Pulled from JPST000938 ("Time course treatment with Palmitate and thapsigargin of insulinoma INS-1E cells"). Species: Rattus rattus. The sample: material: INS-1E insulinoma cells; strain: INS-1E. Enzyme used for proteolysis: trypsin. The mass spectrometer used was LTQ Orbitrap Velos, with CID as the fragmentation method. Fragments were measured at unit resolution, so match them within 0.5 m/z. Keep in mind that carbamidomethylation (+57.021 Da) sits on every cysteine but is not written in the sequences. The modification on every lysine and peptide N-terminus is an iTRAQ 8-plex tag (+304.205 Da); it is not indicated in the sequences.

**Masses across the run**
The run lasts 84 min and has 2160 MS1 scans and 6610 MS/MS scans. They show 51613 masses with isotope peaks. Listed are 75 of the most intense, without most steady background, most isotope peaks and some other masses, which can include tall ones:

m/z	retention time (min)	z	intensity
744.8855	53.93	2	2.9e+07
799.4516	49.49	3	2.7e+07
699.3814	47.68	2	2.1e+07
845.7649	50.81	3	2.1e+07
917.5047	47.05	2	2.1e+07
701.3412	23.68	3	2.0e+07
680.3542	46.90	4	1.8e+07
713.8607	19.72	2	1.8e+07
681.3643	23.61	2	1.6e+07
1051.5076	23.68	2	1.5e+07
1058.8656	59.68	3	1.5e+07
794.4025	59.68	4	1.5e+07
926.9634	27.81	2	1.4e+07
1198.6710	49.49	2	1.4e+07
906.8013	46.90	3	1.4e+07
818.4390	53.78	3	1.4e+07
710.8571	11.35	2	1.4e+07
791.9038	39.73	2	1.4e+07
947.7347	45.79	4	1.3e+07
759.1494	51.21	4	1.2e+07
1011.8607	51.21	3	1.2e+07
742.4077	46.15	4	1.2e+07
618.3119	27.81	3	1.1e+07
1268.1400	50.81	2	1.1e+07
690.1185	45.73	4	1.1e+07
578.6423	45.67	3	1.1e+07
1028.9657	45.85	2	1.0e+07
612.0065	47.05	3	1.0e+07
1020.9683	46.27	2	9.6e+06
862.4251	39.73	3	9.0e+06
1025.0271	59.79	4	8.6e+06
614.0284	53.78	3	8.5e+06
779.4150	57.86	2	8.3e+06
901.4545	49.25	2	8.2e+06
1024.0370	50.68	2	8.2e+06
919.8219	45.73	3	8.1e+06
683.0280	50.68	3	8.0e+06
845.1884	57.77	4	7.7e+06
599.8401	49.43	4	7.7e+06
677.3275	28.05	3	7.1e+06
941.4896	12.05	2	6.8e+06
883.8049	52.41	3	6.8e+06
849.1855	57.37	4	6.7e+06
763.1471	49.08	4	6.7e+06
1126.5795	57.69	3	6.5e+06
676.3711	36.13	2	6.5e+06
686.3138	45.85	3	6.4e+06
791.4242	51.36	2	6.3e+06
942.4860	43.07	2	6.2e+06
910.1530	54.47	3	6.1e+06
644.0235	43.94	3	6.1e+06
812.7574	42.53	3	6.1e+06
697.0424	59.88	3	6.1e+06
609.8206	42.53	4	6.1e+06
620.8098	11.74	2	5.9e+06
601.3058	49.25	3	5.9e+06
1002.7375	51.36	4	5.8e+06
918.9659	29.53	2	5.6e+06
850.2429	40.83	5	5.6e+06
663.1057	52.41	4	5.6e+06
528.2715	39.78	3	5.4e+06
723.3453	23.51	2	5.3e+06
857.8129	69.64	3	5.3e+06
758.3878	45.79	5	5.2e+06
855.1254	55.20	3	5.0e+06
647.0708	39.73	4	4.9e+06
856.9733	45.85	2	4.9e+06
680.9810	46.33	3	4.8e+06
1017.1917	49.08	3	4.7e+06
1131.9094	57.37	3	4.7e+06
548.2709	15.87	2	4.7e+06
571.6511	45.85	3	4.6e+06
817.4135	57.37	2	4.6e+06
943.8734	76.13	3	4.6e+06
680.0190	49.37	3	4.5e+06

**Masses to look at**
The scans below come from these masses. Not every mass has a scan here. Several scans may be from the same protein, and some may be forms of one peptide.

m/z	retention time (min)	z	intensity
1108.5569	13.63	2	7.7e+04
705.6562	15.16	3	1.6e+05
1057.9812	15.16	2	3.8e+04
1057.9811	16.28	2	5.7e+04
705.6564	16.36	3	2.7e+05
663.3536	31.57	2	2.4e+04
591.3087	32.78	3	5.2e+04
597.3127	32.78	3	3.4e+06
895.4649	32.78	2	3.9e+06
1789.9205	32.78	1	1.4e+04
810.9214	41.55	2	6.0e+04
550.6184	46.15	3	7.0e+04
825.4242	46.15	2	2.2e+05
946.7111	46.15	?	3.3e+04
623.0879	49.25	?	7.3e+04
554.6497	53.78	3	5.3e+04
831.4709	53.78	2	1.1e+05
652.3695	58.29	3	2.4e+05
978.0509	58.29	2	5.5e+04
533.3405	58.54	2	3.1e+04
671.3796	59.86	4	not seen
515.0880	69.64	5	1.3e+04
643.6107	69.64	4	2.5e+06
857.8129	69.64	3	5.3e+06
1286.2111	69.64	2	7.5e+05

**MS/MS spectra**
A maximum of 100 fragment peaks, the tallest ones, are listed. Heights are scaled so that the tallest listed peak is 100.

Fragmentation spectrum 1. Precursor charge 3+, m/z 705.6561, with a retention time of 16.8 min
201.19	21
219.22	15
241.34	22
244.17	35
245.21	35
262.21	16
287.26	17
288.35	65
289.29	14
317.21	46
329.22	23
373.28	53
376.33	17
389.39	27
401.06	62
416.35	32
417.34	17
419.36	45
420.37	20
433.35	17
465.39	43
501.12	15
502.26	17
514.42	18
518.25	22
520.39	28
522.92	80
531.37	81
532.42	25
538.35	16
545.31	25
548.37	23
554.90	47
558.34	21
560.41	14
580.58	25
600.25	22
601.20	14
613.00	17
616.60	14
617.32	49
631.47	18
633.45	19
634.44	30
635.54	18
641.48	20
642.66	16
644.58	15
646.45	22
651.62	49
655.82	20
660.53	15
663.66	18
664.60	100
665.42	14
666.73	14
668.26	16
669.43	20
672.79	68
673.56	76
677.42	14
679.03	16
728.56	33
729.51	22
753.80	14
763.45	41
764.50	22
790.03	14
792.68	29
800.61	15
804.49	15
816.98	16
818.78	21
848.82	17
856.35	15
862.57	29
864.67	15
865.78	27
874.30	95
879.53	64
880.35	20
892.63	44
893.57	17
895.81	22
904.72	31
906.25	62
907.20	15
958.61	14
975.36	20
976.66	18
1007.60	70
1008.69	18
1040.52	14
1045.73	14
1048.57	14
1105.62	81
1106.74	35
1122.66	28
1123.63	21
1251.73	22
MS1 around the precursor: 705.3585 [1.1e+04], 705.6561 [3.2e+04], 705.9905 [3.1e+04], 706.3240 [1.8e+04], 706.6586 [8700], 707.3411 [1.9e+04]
Explained peaks: 262.21 [y2 +SR]; 864.67 [y7]; 554.90 [y9^2 +DE]; 419.36 [b1 +N]; 520.39 [b2 +T]; 634.44 [b3 +N]; 763.45 [b4 +E]; 892.63 [b5 +E]; 1007.60 [b6 +D]; 1122.66 [b7 +D]; 1251.73 [b8 +E]; 818.78 [b11^2 +VRE]; 617.32 [b8-18^2 or b3-17]; 764.50 [b4 iso1]; 893.57 [b5 iso1]; 1008.69 [b6 iso1]; 1123.63 [b7 iso1]
Peptide: NTNEEDDEVREAM[+15.9949]SR
Probability correct: 0.99

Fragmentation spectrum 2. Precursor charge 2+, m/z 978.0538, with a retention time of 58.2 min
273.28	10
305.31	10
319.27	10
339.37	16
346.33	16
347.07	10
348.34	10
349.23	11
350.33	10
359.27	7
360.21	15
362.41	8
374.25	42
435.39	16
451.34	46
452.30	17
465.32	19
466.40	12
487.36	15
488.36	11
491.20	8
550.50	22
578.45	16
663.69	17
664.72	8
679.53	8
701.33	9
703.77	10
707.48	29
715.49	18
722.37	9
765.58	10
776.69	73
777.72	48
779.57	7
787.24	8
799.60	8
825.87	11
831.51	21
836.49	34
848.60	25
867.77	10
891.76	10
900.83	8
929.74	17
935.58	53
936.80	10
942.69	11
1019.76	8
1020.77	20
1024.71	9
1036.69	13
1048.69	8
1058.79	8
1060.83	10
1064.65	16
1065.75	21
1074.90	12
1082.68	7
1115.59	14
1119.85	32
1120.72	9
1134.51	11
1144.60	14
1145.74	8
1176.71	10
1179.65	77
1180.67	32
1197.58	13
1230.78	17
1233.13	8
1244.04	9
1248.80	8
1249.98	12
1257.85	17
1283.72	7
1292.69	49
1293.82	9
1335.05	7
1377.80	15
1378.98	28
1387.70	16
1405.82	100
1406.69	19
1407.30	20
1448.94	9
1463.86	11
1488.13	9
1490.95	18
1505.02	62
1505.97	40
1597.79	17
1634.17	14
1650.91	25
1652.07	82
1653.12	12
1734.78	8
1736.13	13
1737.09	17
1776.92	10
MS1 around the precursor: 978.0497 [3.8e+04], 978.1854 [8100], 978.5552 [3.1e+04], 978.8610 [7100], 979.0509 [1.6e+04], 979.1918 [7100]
Explained peaks: 451.34 [y1 +K]; 550.50 [y2 +V]; 663.69 [y3 +I]; 776.69 [y4 +L]; 891.76 [y5 +D]; 1020.77 [y6 +E]; 1119.85 [y7 +V]; 1248.80 [y8 +E]; 1377.80 [y9 +E]; 1490.95 [y10 +L]; 465.32 [b1 +C]; 578.45 [b2 +L]; 707.48 [b3 +E]; 836.49 [b4 +E]; 935.58 [b5 +V]; 1064.65 [b6 +E]; 1179.65 [b7 +D]; 1292.69 [b8 +L]; 1405.82 [b9 +I]; 1505.02 [b10 +V]; 1230.78 [y8-18]; 679.53 [a3]; 452.30 [y1 iso1]; 664.72 [y3 iso1]; 1120.72 [y7 iso1]; 1180.67 [b7 iso1]; 1293.82 [b8 iso1]; 1406.69 [b9 iso1]; 1505.97 [b10 iso1]
Peptide: CLEEVEDLIVK
Probability correct: 0.99

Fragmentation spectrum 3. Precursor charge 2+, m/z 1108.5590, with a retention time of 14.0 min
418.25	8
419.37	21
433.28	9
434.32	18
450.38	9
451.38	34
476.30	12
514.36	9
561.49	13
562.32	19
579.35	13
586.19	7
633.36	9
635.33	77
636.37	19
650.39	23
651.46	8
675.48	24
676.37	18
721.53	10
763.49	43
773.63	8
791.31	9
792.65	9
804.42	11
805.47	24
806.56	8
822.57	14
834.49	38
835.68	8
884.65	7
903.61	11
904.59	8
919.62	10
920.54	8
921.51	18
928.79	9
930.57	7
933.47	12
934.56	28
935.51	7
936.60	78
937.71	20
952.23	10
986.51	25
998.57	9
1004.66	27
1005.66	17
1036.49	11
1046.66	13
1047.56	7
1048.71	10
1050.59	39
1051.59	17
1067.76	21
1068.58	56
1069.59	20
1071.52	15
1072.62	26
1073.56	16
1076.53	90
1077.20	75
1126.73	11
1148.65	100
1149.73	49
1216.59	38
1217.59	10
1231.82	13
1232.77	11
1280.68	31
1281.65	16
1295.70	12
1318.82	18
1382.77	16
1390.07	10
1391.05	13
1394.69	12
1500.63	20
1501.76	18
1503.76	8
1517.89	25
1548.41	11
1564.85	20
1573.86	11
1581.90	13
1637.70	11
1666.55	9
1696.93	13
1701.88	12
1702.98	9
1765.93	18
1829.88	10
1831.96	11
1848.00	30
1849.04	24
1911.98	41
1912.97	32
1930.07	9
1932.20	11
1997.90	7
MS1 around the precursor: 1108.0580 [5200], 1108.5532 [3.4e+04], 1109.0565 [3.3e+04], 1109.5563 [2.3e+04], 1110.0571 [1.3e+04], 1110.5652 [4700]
Explained peaks: 451.38 [y1 +K]; 579.35 [y2 +Q]; 650.39 [y3 +A]; 721.53 [y4 +A]; 822.57 [y5 +T]; 936.60 [y6 +N]; 1051.59 [y7 +D]; 1148.65 [y8 +P]; 1295.70 [y9 +M[+15.9949]]; 1382.77 [y10 +S]; 1581.90 [y12 +QA]; 1696.93 [y13 +D]; 419.37 [b1 +N]; 635.33 [b3 +TD]; 763.49 [b4 +Q]; 834.49 [b5 +A]; 921.51 [b6 +S]; 1068.58 [b7 +M[+15.9949]]; 1280.68 [b9 +PD]; 1394.69 [b10 +N]; 1637.70 [b13 +TAA]; 1765.93 [b14 +Q]; 433.28 [y1-18]; 434.32 [y1-17]; 561.49 [y2-18]; 1564.85 [y12-17]; 1050.59 [b7-18]; 636.37 [b3 iso1]; 651.46 [y3 iso1]; 835.68 [b5 iso1]; 937.71 [y6 iso1]; 1069.59 [b7 iso1]; 1149.73 [y8 iso1]; 1281.65 [b9 iso1]
Peptide: NTDQASM[+15.9949]PDNTAAQK
Probability correct: 0.99

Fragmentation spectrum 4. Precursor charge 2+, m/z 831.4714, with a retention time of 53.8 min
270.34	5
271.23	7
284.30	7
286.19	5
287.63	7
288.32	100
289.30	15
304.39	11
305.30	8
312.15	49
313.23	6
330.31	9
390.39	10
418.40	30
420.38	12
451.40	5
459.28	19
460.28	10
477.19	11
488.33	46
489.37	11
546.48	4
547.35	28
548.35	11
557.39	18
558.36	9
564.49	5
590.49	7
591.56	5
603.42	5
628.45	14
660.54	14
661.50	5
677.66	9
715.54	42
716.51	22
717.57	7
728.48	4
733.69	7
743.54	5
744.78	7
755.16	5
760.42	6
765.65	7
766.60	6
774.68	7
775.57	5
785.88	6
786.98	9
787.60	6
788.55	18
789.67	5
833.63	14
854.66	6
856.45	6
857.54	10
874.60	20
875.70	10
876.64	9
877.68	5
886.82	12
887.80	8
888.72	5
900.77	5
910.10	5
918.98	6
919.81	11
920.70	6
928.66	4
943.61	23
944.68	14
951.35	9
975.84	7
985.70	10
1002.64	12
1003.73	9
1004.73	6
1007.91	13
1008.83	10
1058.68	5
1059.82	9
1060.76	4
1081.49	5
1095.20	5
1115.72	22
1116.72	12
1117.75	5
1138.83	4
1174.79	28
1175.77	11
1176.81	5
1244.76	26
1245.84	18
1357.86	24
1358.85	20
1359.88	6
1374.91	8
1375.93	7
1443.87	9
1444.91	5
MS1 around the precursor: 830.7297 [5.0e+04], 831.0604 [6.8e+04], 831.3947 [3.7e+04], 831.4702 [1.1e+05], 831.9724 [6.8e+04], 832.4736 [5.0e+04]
Explained peaks: 288.32 [y2 +IR]; 488.33 [y4 +AE]; 603.42 [y5 +D]; 716.51 [y6 +L]; 787.60 [y7 +A]; 874.60 [y8 +S]; 1002.64 [y9 +Q]; 1115.72 [y10 +L]; 1244.76 [y11 +E]; 418.40 [b1 +L]; 547.35 [b2 +E]; 660.54 [b3 +L]; 788.55 [b4 +Q]; 1059.82 [b7 +SAL]; 1174.79 [b8 +D]; 1245.84 [b9 +A]; 1374.91 [b10 +E]; 270.34 [y2-18]; 271.23 [y2-17]; 928.66 [b6-18]; 1357.86 [b10-17]; 390.39 [a1]; 857.54 [b5-18 or y8-17]; 489.37 [y4 iso1]; 548.35 [b2 iso1]; 661.50 [b3 iso1]; 717.57 [y6 iso1]; 789.67 [b4 iso1]; 1003.73 [y9 iso1]; 1060.76 [b7 iso1]; 1116.72 [y10 iso1]; 1175.77 [b8 iso1]; 1358.85 [b10-17 iso1]; 1375.93 [b10 iso1]
Peptide: LELQSALDAEIR
Probability correct: 0.99

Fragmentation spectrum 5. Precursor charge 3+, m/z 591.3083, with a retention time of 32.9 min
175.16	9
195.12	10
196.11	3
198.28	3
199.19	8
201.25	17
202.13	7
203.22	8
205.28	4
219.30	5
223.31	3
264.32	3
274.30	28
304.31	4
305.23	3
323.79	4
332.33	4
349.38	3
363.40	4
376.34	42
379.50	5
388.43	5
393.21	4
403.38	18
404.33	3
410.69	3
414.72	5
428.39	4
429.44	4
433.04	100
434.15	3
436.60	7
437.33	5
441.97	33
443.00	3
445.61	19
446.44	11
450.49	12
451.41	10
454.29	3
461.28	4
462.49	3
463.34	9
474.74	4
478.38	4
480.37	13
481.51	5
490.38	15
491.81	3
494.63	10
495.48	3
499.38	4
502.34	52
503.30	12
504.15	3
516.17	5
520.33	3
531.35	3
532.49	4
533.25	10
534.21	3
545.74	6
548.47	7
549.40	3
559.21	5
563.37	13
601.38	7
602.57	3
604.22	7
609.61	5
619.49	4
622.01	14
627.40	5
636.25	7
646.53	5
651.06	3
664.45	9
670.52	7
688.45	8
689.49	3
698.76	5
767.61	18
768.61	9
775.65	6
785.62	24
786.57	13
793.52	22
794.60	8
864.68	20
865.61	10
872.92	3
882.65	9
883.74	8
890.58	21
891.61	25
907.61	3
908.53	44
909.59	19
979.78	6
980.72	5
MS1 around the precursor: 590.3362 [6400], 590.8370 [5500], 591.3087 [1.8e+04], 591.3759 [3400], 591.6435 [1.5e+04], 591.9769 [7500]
Explained peaks: 175.16 [y1 +R]; 274.30 [y2 +V]; 403.38 [y3 +E]; 502.34 [y4 +V]; 601.38 [y5 +V]; 688.45 [y6 +S]; 785.62 [y7 +P]; 882.65 [y8 +P]; 441.97 [y8^2]; 490.38 [y9^2 +D[-18.0106]]; 376.34 [b1 +A]; 463.34 [b2 +S]; 664.45 [b4 +NS]; 793.52 [b5 +E]; 890.58 [b6 +D[-18.0106]]; 494.63 [b7^2 +P]; 670.52 [y6-18]; 433.04 [y8-18^2]; 404.33 [y3 iso1]; 503.30 [y4 iso1]; 602.57 [y5 iso1]; 689.49 [y6 iso1]; 786.57 [y7 iso1]; 794.60 [b5 iso1]
Peptide: ASNSED[-18.0106]PPSVVEVR
Probability correct: 0.60
Could also be: ASNSE[-18.0106]DPPSVVEVR 0.15; ASNS[-18.0106]EDPPSVVEVR 0.10

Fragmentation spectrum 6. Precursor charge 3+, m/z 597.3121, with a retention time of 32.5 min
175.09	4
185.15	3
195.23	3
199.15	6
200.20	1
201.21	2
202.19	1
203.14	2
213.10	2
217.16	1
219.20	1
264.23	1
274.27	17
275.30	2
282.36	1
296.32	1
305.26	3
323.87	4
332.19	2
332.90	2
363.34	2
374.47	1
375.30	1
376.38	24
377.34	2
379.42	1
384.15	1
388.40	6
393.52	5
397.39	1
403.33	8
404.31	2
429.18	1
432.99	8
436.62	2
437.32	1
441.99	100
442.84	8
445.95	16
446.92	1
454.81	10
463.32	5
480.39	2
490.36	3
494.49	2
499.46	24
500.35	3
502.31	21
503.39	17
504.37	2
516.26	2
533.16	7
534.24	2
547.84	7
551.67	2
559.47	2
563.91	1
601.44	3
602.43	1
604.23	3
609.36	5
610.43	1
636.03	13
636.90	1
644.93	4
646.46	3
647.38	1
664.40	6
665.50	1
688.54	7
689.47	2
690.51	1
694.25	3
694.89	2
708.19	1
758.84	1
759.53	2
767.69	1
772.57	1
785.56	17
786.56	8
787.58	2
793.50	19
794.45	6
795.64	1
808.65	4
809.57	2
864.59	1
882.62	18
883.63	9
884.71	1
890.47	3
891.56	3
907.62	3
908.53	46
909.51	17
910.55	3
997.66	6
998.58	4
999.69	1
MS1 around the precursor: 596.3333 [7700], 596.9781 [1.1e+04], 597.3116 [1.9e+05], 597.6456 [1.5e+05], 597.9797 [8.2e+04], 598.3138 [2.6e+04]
Explained peaks: 274.27 [y2 +VR]; 403.33 [y3 +E]; 502.31 [y4 +V]; 601.44 [y5 +V]; 688.54 [y6 +S]; 785.56 [y7 +P]; 393.52 [y7^2]; 882.62 [y8 +P]; 441.99 [y8^2]; 997.66 [y9 +D]; 499.46 [y9^2]; 376.38 [b1 +A]; 463.32 [b2 +S]; 793.50 [b5 +NSE]; 908.53 [b6 +D]; 454.81 [b6^2]; 644.93 [b10^2]; 808.65 [b13^2 +VEV]; 432.99 [y8-18^2]; 646.46 [b4-18]; 890.47 [b6-18]; 636.03 [b10-18^2]; 377.34 [b1 iso1]; 404.31 [y3 iso1]; 602.43 [y5 iso1]; 647.38 [b4-18 iso1]; 689.47 [y6 iso1]; 786.56 [y7 iso1]; 794.45 [b5 iso1]; 883.63 [y8 iso1]; 909.51 [b6 iso1]; 998.58 [y9 iso1]
Peptide: ASNSEDPPSVVEVR
Probability correct: 0.99

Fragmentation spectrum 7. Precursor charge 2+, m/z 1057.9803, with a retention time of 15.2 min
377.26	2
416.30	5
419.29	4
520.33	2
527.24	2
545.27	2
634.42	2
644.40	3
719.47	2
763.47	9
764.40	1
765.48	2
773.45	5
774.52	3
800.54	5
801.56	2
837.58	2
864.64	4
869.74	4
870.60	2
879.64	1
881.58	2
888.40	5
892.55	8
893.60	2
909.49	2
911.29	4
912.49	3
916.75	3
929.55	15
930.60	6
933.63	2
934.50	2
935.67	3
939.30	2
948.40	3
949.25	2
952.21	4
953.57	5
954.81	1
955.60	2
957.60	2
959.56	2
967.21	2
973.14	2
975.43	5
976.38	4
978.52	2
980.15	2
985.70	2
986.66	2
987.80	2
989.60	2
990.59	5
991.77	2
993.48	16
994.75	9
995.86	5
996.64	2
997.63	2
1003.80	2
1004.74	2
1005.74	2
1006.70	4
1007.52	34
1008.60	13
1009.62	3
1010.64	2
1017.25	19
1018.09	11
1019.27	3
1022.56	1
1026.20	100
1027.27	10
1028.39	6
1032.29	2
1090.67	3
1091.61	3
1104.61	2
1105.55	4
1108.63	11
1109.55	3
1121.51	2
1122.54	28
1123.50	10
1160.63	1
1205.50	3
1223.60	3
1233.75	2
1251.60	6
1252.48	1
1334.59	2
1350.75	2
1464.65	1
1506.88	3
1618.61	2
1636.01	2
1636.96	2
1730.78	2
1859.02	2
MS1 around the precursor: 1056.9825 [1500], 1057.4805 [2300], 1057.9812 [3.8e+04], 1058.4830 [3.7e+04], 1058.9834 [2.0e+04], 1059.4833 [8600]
The same neutral mass as scan 1, at another charge, but 2 min earlier. Shared peaks include that scan's b1, b3, b4, b5, b6, b7 and b8.
Explained peaks: 993.48 [y8]; 1108.63 [y9 +D]; 419.29 [b1 +N]; 634.42 [b3 +TN]; 763.47 [b4 +E]; 892.55 [b5 +E]; 1007.52 [b6 +D]; 1122.54 [b7 +D]; 1251.60 [b8 +E]; 1506.88 [b10 +VR]; 975.43 [y8-18]; 1090.67 [y9-18]; 1205.50 [y10-18]; 1334.59 [y11-18]; 990.59 [b6-17]; 1104.61 [b7-18]; 1105.55 [b7-17]; 764.40 [b4 iso1]; 893.60 [b5 iso1]; 991.77 [b6-17 iso1]; 1008.60 [b6 iso1]; 1109.55 [y9 iso1]; 1123.50 [b7 iso1]; 1252.48 [b8 iso1]
Peptide: NTNEEDDEVREAM[+15.9949]SR
Probability correct: 0.99

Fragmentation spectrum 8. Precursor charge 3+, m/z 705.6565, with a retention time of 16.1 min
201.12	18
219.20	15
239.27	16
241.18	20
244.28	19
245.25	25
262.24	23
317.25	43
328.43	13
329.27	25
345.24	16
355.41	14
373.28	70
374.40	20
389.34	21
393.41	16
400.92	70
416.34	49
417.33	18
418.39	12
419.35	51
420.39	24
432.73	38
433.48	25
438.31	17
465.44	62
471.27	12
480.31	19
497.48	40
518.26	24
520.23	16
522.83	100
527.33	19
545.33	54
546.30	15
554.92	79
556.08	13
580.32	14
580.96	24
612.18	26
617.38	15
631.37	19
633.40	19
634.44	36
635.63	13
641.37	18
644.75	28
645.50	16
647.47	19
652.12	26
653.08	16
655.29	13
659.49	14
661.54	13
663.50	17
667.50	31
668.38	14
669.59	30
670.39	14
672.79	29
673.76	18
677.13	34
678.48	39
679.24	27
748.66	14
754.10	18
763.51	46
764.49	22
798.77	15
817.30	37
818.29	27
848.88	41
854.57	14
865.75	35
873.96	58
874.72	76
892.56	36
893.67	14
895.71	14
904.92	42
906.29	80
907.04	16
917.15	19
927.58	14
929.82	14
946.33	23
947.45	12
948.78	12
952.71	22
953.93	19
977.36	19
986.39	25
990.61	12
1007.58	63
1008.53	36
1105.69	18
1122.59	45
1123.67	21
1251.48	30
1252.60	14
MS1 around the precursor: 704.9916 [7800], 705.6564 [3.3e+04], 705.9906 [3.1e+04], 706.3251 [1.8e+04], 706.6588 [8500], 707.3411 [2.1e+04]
The same precursor as scan 1. Shared peaks include scan 1's b1, b3, b4, b5, b6, b7, y2 and y9^2.
Explained peaks: 262.24 [y2 +SR]; 480.31 [y4 +AM[+15.9949]]; 432.73 [y7^2 +VRE]; 497.48 [y8^2 +E]; 554.92 [y9^2 +D]; 677.13 [y11^2 +ED]; 848.88 [y14^2 +TNE]; 419.35 [b1 +N]; 634.44 [b3 +TN]; 763.51 [b4 +E]; 892.56 [b5 +E]; 1007.58 [b6 +D]; 1122.59 [b7 +D]; 754.10 [b10^2 +EVR]; 927.58 [b13^2 +EAM[+15.9949]]; 244.28 [y2-18]; 245.25 [y2-17]; 617.38 [b3-17 or b8-18^2]; 635.63 [b3 iso1]; 764.49 [b4 iso1]; 893.67 [b5 iso1]; 1008.53 [b6 iso1]; 1123.67 [b7 iso1]
Peptide: NTNEEDDEVREAM[+15.9949]SR
Probability correct: 0.99

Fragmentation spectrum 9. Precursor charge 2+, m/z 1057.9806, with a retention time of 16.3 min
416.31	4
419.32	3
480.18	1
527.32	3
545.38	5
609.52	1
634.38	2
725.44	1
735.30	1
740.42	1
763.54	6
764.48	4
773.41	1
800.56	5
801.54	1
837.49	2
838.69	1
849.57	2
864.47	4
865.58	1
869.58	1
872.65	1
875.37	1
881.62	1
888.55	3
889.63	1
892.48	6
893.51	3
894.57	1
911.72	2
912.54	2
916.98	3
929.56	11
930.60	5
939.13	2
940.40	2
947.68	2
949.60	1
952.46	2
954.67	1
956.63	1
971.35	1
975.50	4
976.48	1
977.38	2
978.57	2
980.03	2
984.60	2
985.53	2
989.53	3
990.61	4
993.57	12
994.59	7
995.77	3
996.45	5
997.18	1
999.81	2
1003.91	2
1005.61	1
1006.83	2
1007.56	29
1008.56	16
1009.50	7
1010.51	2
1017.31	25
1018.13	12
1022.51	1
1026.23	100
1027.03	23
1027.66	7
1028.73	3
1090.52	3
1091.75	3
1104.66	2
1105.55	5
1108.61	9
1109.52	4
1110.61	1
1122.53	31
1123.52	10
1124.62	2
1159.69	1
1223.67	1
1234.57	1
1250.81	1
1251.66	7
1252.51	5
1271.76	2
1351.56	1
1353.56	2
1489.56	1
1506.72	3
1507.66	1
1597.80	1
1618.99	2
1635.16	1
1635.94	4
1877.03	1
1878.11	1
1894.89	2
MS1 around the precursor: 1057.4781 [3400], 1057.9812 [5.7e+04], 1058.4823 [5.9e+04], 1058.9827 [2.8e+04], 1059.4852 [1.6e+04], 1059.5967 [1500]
Same neutral mass as scan 1, in a different charge state and at about the same time. The peaks in common include scan 1's b1, b3, b4, b5, b6, b7 and b8.
Explained peaks: 993.57 [y8]; 1108.61 [y9 +D]; 419.32 [b1 +N]; 634.38 [b3 +TN]; 763.54 [b4 +E]; 892.48 [b5 +E]; 1007.56 [b6 +D]; 1122.53 [b7 +D]; 1251.66 [b8 +E]; 1506.72 [b10 +VR]; 1635.94 [b11 +E]; 975.50 [y8-18]; 1090.52 [y9-18]; 989.53 [b6-18]; 990.61 [b6-17]; 1105.55 [b7-17]; 893.51 [b5 iso1]; 976.48 [y8-18 iso1]; 994.59 [y8 iso1]; 1008.56 [b6 iso1]; 1109.52 [y9 iso1]; 1123.52 [b7 iso1]; 1252.51 [b8 iso1]; 1507.66 [b10 iso1]
Peptide: NTNEEDDEVREAM[+15.9949]SR
Probability correct: 0.99

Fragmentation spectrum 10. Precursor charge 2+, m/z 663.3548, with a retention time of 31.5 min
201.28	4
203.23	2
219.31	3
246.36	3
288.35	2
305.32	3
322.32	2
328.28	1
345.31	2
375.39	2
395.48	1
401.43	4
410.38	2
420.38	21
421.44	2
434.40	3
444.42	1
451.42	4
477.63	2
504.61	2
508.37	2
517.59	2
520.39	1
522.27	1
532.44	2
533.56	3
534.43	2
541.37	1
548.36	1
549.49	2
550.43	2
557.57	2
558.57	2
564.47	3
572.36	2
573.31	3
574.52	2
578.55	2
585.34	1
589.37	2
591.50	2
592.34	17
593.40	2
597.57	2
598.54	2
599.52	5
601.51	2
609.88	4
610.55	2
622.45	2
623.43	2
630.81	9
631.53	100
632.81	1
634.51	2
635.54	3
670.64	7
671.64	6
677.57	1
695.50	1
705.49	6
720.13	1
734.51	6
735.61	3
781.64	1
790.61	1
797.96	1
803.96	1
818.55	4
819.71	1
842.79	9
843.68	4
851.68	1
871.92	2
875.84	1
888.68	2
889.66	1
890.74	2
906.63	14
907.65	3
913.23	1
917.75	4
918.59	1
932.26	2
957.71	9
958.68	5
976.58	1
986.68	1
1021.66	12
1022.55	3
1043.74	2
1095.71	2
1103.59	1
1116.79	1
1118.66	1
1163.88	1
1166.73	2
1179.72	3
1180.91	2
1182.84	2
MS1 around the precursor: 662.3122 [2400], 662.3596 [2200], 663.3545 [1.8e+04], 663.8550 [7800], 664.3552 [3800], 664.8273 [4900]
Explained peaks: 322.32 [y2 +M[+15.9949]R]; 734.51 [y6]; 906.63 [y8 +GD]; 420.38 [b1 +D]; 592.34 [b3 +GD]; 705.49 [b4 +L]; 818.55 [b5 +I]; 917.75 [b6 +V]; 305.32 [y2-17]; 564.47 [a3]; 421.44 [b1 iso1]; 593.40 [b3 iso1]; 735.61 [y6 iso1]; 819.71 [b5 iso1]; 907.65 [y8 iso1]; 918.59 [b6 iso1]
Peptide: DGDLIVSM[+15.9949]R
Probability correct: 0.99

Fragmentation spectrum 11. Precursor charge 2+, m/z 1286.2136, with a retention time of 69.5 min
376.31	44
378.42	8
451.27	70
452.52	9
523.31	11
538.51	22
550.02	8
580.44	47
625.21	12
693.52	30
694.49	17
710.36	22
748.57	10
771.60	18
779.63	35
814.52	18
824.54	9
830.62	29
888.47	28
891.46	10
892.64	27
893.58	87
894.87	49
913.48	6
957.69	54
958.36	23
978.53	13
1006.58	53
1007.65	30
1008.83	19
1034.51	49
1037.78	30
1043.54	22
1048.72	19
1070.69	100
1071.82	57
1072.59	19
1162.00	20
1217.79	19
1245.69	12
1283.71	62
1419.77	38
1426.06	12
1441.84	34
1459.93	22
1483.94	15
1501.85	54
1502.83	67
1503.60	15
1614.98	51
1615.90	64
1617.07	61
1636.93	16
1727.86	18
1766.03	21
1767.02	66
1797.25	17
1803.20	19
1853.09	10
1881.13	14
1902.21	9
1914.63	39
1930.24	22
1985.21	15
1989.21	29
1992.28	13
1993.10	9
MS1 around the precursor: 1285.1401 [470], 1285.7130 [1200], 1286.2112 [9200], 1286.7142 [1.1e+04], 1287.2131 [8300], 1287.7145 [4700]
Explained peaks: 451.27 [y1 +K]; 580.44 [y2 +E]; 693.52 [y3 +L]; 1048.72 [y6 +IEL]; 1162.00 [y7 +L]; 1501.85 [y10 +PNE]; 1614.98 [y11 +L]; 1902.21 [y14 +TAD]; 376.31 [b1 +A]; 523.31 [b2 +F]; 771.60 [b4 +M[+15.9949]T]; 957.69 [b6 +AD]; 1070.69 [b7 +L]; 1636.93 [b12]; 1766.03 [b13 +E]; 1992.28 [b15 +LL]; 1483.94 [y10-18]; 824.54 [b5-18]; 814.52 [a5]; 694.49 [y3 iso1]; 1071.82 [b7 iso1]; 1615.90 [y11 iso1]; 1993.10 [b15 iso1]
Peptide: AFM[+15.9949]TADLPNELIELLEK
Probability correct: 0.99

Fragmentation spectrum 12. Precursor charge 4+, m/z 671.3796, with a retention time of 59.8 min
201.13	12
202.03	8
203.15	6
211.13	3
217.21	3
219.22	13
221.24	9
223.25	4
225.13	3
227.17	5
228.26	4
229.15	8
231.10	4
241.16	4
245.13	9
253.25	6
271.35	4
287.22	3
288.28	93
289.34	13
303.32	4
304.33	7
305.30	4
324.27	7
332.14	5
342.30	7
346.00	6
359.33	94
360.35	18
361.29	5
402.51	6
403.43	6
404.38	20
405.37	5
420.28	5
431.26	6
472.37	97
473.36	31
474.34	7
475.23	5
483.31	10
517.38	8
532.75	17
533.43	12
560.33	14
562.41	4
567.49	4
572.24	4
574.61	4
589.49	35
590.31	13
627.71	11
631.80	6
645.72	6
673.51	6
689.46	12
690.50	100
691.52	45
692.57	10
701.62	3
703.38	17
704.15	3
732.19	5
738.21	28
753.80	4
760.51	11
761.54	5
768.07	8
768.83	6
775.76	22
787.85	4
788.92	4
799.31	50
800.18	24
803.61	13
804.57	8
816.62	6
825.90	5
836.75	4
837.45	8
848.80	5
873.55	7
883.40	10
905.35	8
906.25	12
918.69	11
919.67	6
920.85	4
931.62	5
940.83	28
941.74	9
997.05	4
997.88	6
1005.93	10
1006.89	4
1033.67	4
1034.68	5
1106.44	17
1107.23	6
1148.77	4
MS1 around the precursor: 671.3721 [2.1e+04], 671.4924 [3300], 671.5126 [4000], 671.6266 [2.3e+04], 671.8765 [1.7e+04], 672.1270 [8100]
Explained peaks: 288.28 [y2 +LR]; 359.33 [y3 +A]; 472.37 [y4 +I]; 690.50 [y5 +W[+31.9898]]; 803.61 [y6 +L]; 918.69 [y7 +D]; 1033.67 [y8 +D]; 517.38 [y8^2]; 1148.77 [y9 +D]; 760.51 [y16^3]; 404.38 [b1 +V]; 836.75 [b2 +K]; 483.31 [b3^2 +E]; 589.49 [b5^2 +VL]; 768.07 [b8^2 +LDE]; 883.40 [b10^2 +DD]; 940.83 [b11^2 +D]; 1106.44 [b13^2 +LW[+31.9898]]; 342.30 [y3-17]; 360.35 [y3 iso1]; 405.37 [b1 iso1]; 473.36 [y4 iso1]; 691.52 [y5 iso1]; 804.57 [y6 iso1]; 919.67 [y7 iso1]
Peptide: VKEVLLDEDDDLW[+31.9898]IALR
Probability correct: 0.90

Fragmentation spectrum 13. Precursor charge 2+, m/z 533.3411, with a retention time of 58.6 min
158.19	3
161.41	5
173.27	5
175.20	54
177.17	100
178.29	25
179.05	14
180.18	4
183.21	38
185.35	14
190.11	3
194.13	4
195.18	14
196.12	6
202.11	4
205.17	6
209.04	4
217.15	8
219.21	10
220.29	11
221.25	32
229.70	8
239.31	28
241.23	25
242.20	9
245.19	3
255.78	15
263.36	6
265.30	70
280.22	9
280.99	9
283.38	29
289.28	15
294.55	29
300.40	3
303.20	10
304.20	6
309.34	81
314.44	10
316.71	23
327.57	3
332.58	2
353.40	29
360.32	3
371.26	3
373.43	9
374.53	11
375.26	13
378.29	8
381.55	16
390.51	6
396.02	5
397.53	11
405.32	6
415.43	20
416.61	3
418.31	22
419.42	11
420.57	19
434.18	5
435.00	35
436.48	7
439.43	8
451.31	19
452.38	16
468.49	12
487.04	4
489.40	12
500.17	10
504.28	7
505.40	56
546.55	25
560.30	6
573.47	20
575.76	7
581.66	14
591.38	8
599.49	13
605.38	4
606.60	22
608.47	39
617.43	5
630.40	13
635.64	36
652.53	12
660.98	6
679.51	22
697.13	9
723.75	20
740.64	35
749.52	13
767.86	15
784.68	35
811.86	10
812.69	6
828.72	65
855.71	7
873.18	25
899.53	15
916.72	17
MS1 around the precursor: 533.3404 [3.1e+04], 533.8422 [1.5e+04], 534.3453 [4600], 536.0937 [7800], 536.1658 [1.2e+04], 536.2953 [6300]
Explained peaks: none made
Peptide: not identified

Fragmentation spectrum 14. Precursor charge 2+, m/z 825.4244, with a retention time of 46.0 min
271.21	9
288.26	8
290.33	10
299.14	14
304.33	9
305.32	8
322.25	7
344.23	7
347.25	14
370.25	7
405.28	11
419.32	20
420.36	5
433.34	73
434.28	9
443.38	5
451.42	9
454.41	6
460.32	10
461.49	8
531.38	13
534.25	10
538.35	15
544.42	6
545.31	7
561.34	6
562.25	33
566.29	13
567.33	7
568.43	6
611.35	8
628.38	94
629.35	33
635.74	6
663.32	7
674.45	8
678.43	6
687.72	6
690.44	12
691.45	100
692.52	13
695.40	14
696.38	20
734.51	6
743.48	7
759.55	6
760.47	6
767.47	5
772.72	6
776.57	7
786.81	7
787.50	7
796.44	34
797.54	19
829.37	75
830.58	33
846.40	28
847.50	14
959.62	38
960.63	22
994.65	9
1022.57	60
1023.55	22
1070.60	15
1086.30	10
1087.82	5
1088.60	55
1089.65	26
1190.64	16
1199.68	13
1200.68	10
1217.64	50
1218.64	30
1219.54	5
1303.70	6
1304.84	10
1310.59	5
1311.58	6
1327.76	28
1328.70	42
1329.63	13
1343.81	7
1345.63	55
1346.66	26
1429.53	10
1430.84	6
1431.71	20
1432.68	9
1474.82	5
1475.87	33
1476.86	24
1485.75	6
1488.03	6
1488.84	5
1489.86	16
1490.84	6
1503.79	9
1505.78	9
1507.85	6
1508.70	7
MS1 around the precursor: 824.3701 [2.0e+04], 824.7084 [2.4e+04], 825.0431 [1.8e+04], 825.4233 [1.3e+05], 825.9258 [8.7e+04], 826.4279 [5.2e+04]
Explained peaks: 290.33 [y2 +DR]; 347.25 [y3 +G]; 460.32 [y4 +L]; 531.38 [y5 +A]; 628.38 [y6 +P]; 846.40 [y7 +W[+31.9898]]; 959.62 [y8 +I]; 1088.60 [y9 +E]; 1217.64 [y10 +E]; 433.34 [b1 +Q]; 562.25 [b2 +E]; 691.45 [b3 +E]; 1022.57 [b5 +IW[+31.9898]]; 1190.64 [b7 +PA]; 1303.70 [b8 +L]; 1475.87 [b10 +GD]; 443.38 [y4-17]; 611.35 [y6-17]; 1070.60 [y9-18]; 1199.68 [y10-18]; 544.42 [b2-18]; 545.31 [b2-17]; 674.45 [b3-17]; 787.50 [b4-17]; 1343.81 [b9-17]; 405.28 [a1]; 534.25 [a2]; 776.57 [a4]; 434.28 [b1 iso1]; 629.35 [y6 iso1]; 692.52 [b3 iso1]; 847.50 [y7 iso1]; 960.63 [y8 iso1]; 1023.55 [b5 iso1]; 1089.65 [y9 iso1]; 1200.68 [y10-18 iso1]; 1218.64 [y10 iso1]; 1476.86 [b10 iso1]
Peptide: QEEIW[+31.9898]PALGDR
Probability correct: 0.90

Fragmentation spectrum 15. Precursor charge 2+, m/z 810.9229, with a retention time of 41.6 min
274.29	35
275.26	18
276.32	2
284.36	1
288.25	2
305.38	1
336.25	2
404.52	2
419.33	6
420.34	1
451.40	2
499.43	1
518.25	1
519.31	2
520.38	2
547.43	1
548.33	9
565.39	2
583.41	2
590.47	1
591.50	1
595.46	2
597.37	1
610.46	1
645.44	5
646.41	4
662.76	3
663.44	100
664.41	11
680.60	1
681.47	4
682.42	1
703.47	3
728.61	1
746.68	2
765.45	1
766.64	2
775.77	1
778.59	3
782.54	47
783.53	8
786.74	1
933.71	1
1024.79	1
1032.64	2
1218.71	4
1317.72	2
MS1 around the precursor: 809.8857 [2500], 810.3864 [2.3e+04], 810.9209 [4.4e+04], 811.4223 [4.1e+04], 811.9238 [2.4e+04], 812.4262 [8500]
Explained peaks: none made
Peptide: unknown

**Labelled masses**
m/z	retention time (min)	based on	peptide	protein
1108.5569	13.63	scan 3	NTDQASM[+15.9949]PDNTAAQK	Myh9 (or a close relative)
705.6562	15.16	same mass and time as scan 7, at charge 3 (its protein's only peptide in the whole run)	NTNEEDDEVREAM[+15.9949]SR	Mre11 (rests on one peptide)
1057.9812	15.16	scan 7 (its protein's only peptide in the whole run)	NTNEEDDEVREAM[+15.9949]SR	Mre11 (rests on one peptide)
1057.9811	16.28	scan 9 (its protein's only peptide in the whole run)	NTNEEDDEVREAM[+15.9949]SR	Mre11 (rests on one peptide)
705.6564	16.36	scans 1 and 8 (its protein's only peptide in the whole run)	NTNEEDDEVREAM[+15.9949]SR	Mre11 (rests on one peptide)
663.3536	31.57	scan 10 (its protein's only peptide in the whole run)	DGDLIVSM[+15.9949]R	Setdb1 (rests on one peptide)
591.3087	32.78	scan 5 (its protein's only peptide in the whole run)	ASNSED[-18.0106]PPSVVEVR (uncertain)	Dpp7, if the peptide is right (rests on one peptide)
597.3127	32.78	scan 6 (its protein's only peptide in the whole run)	ASNSEDPPSVVEVR	Dpp7 (rests on one peptide)
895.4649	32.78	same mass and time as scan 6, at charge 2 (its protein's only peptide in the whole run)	ASNSEDPPSVVEVR	Dpp7 (rests on one peptide)
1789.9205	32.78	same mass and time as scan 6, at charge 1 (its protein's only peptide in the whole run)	ASNSEDPPSVVEVR	Dpp7 (rests on one peptide)
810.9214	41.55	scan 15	not assigned	-
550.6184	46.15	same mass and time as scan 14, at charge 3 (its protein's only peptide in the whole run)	QEEIW[+31.9898]PALGDR	Htt (rests on one peptide)
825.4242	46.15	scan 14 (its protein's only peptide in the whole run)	QEEIW[+31.9898]PALGDR	Htt (rests on one peptide)
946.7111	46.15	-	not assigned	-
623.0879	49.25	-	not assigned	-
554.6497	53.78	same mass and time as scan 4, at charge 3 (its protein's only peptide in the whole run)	LELQSALDAEIR	Cdc42bpa (rests on one peptide)
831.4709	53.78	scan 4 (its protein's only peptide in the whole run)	LELQSALDAEIR	Cdc42bpa (rests on one peptide)
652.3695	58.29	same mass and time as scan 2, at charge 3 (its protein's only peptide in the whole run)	CLEEVEDLIVK	Abat (rests on one peptide)
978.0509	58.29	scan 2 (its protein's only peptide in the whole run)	CLEEVEDLIVK	Abat (rests on one peptide)
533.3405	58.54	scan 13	not assigned	-
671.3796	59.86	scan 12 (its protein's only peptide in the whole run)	VKEVLLDEDDDLW[+31.9898]IALR	Stxbp1 (rests on one peptide)
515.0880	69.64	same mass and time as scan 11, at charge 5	AFM[+15.9949]TADLPNELIELLEK	Cltc
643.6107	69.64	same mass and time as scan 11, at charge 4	AFM[+15.9949]TADLPNELIELLEK	Cltc
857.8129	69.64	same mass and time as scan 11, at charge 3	AFM[+15.9949]TADLPNELIELLEK	Cltc
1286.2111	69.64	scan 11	AFM[+15.9949]TADLPNELIELLEK	Cltc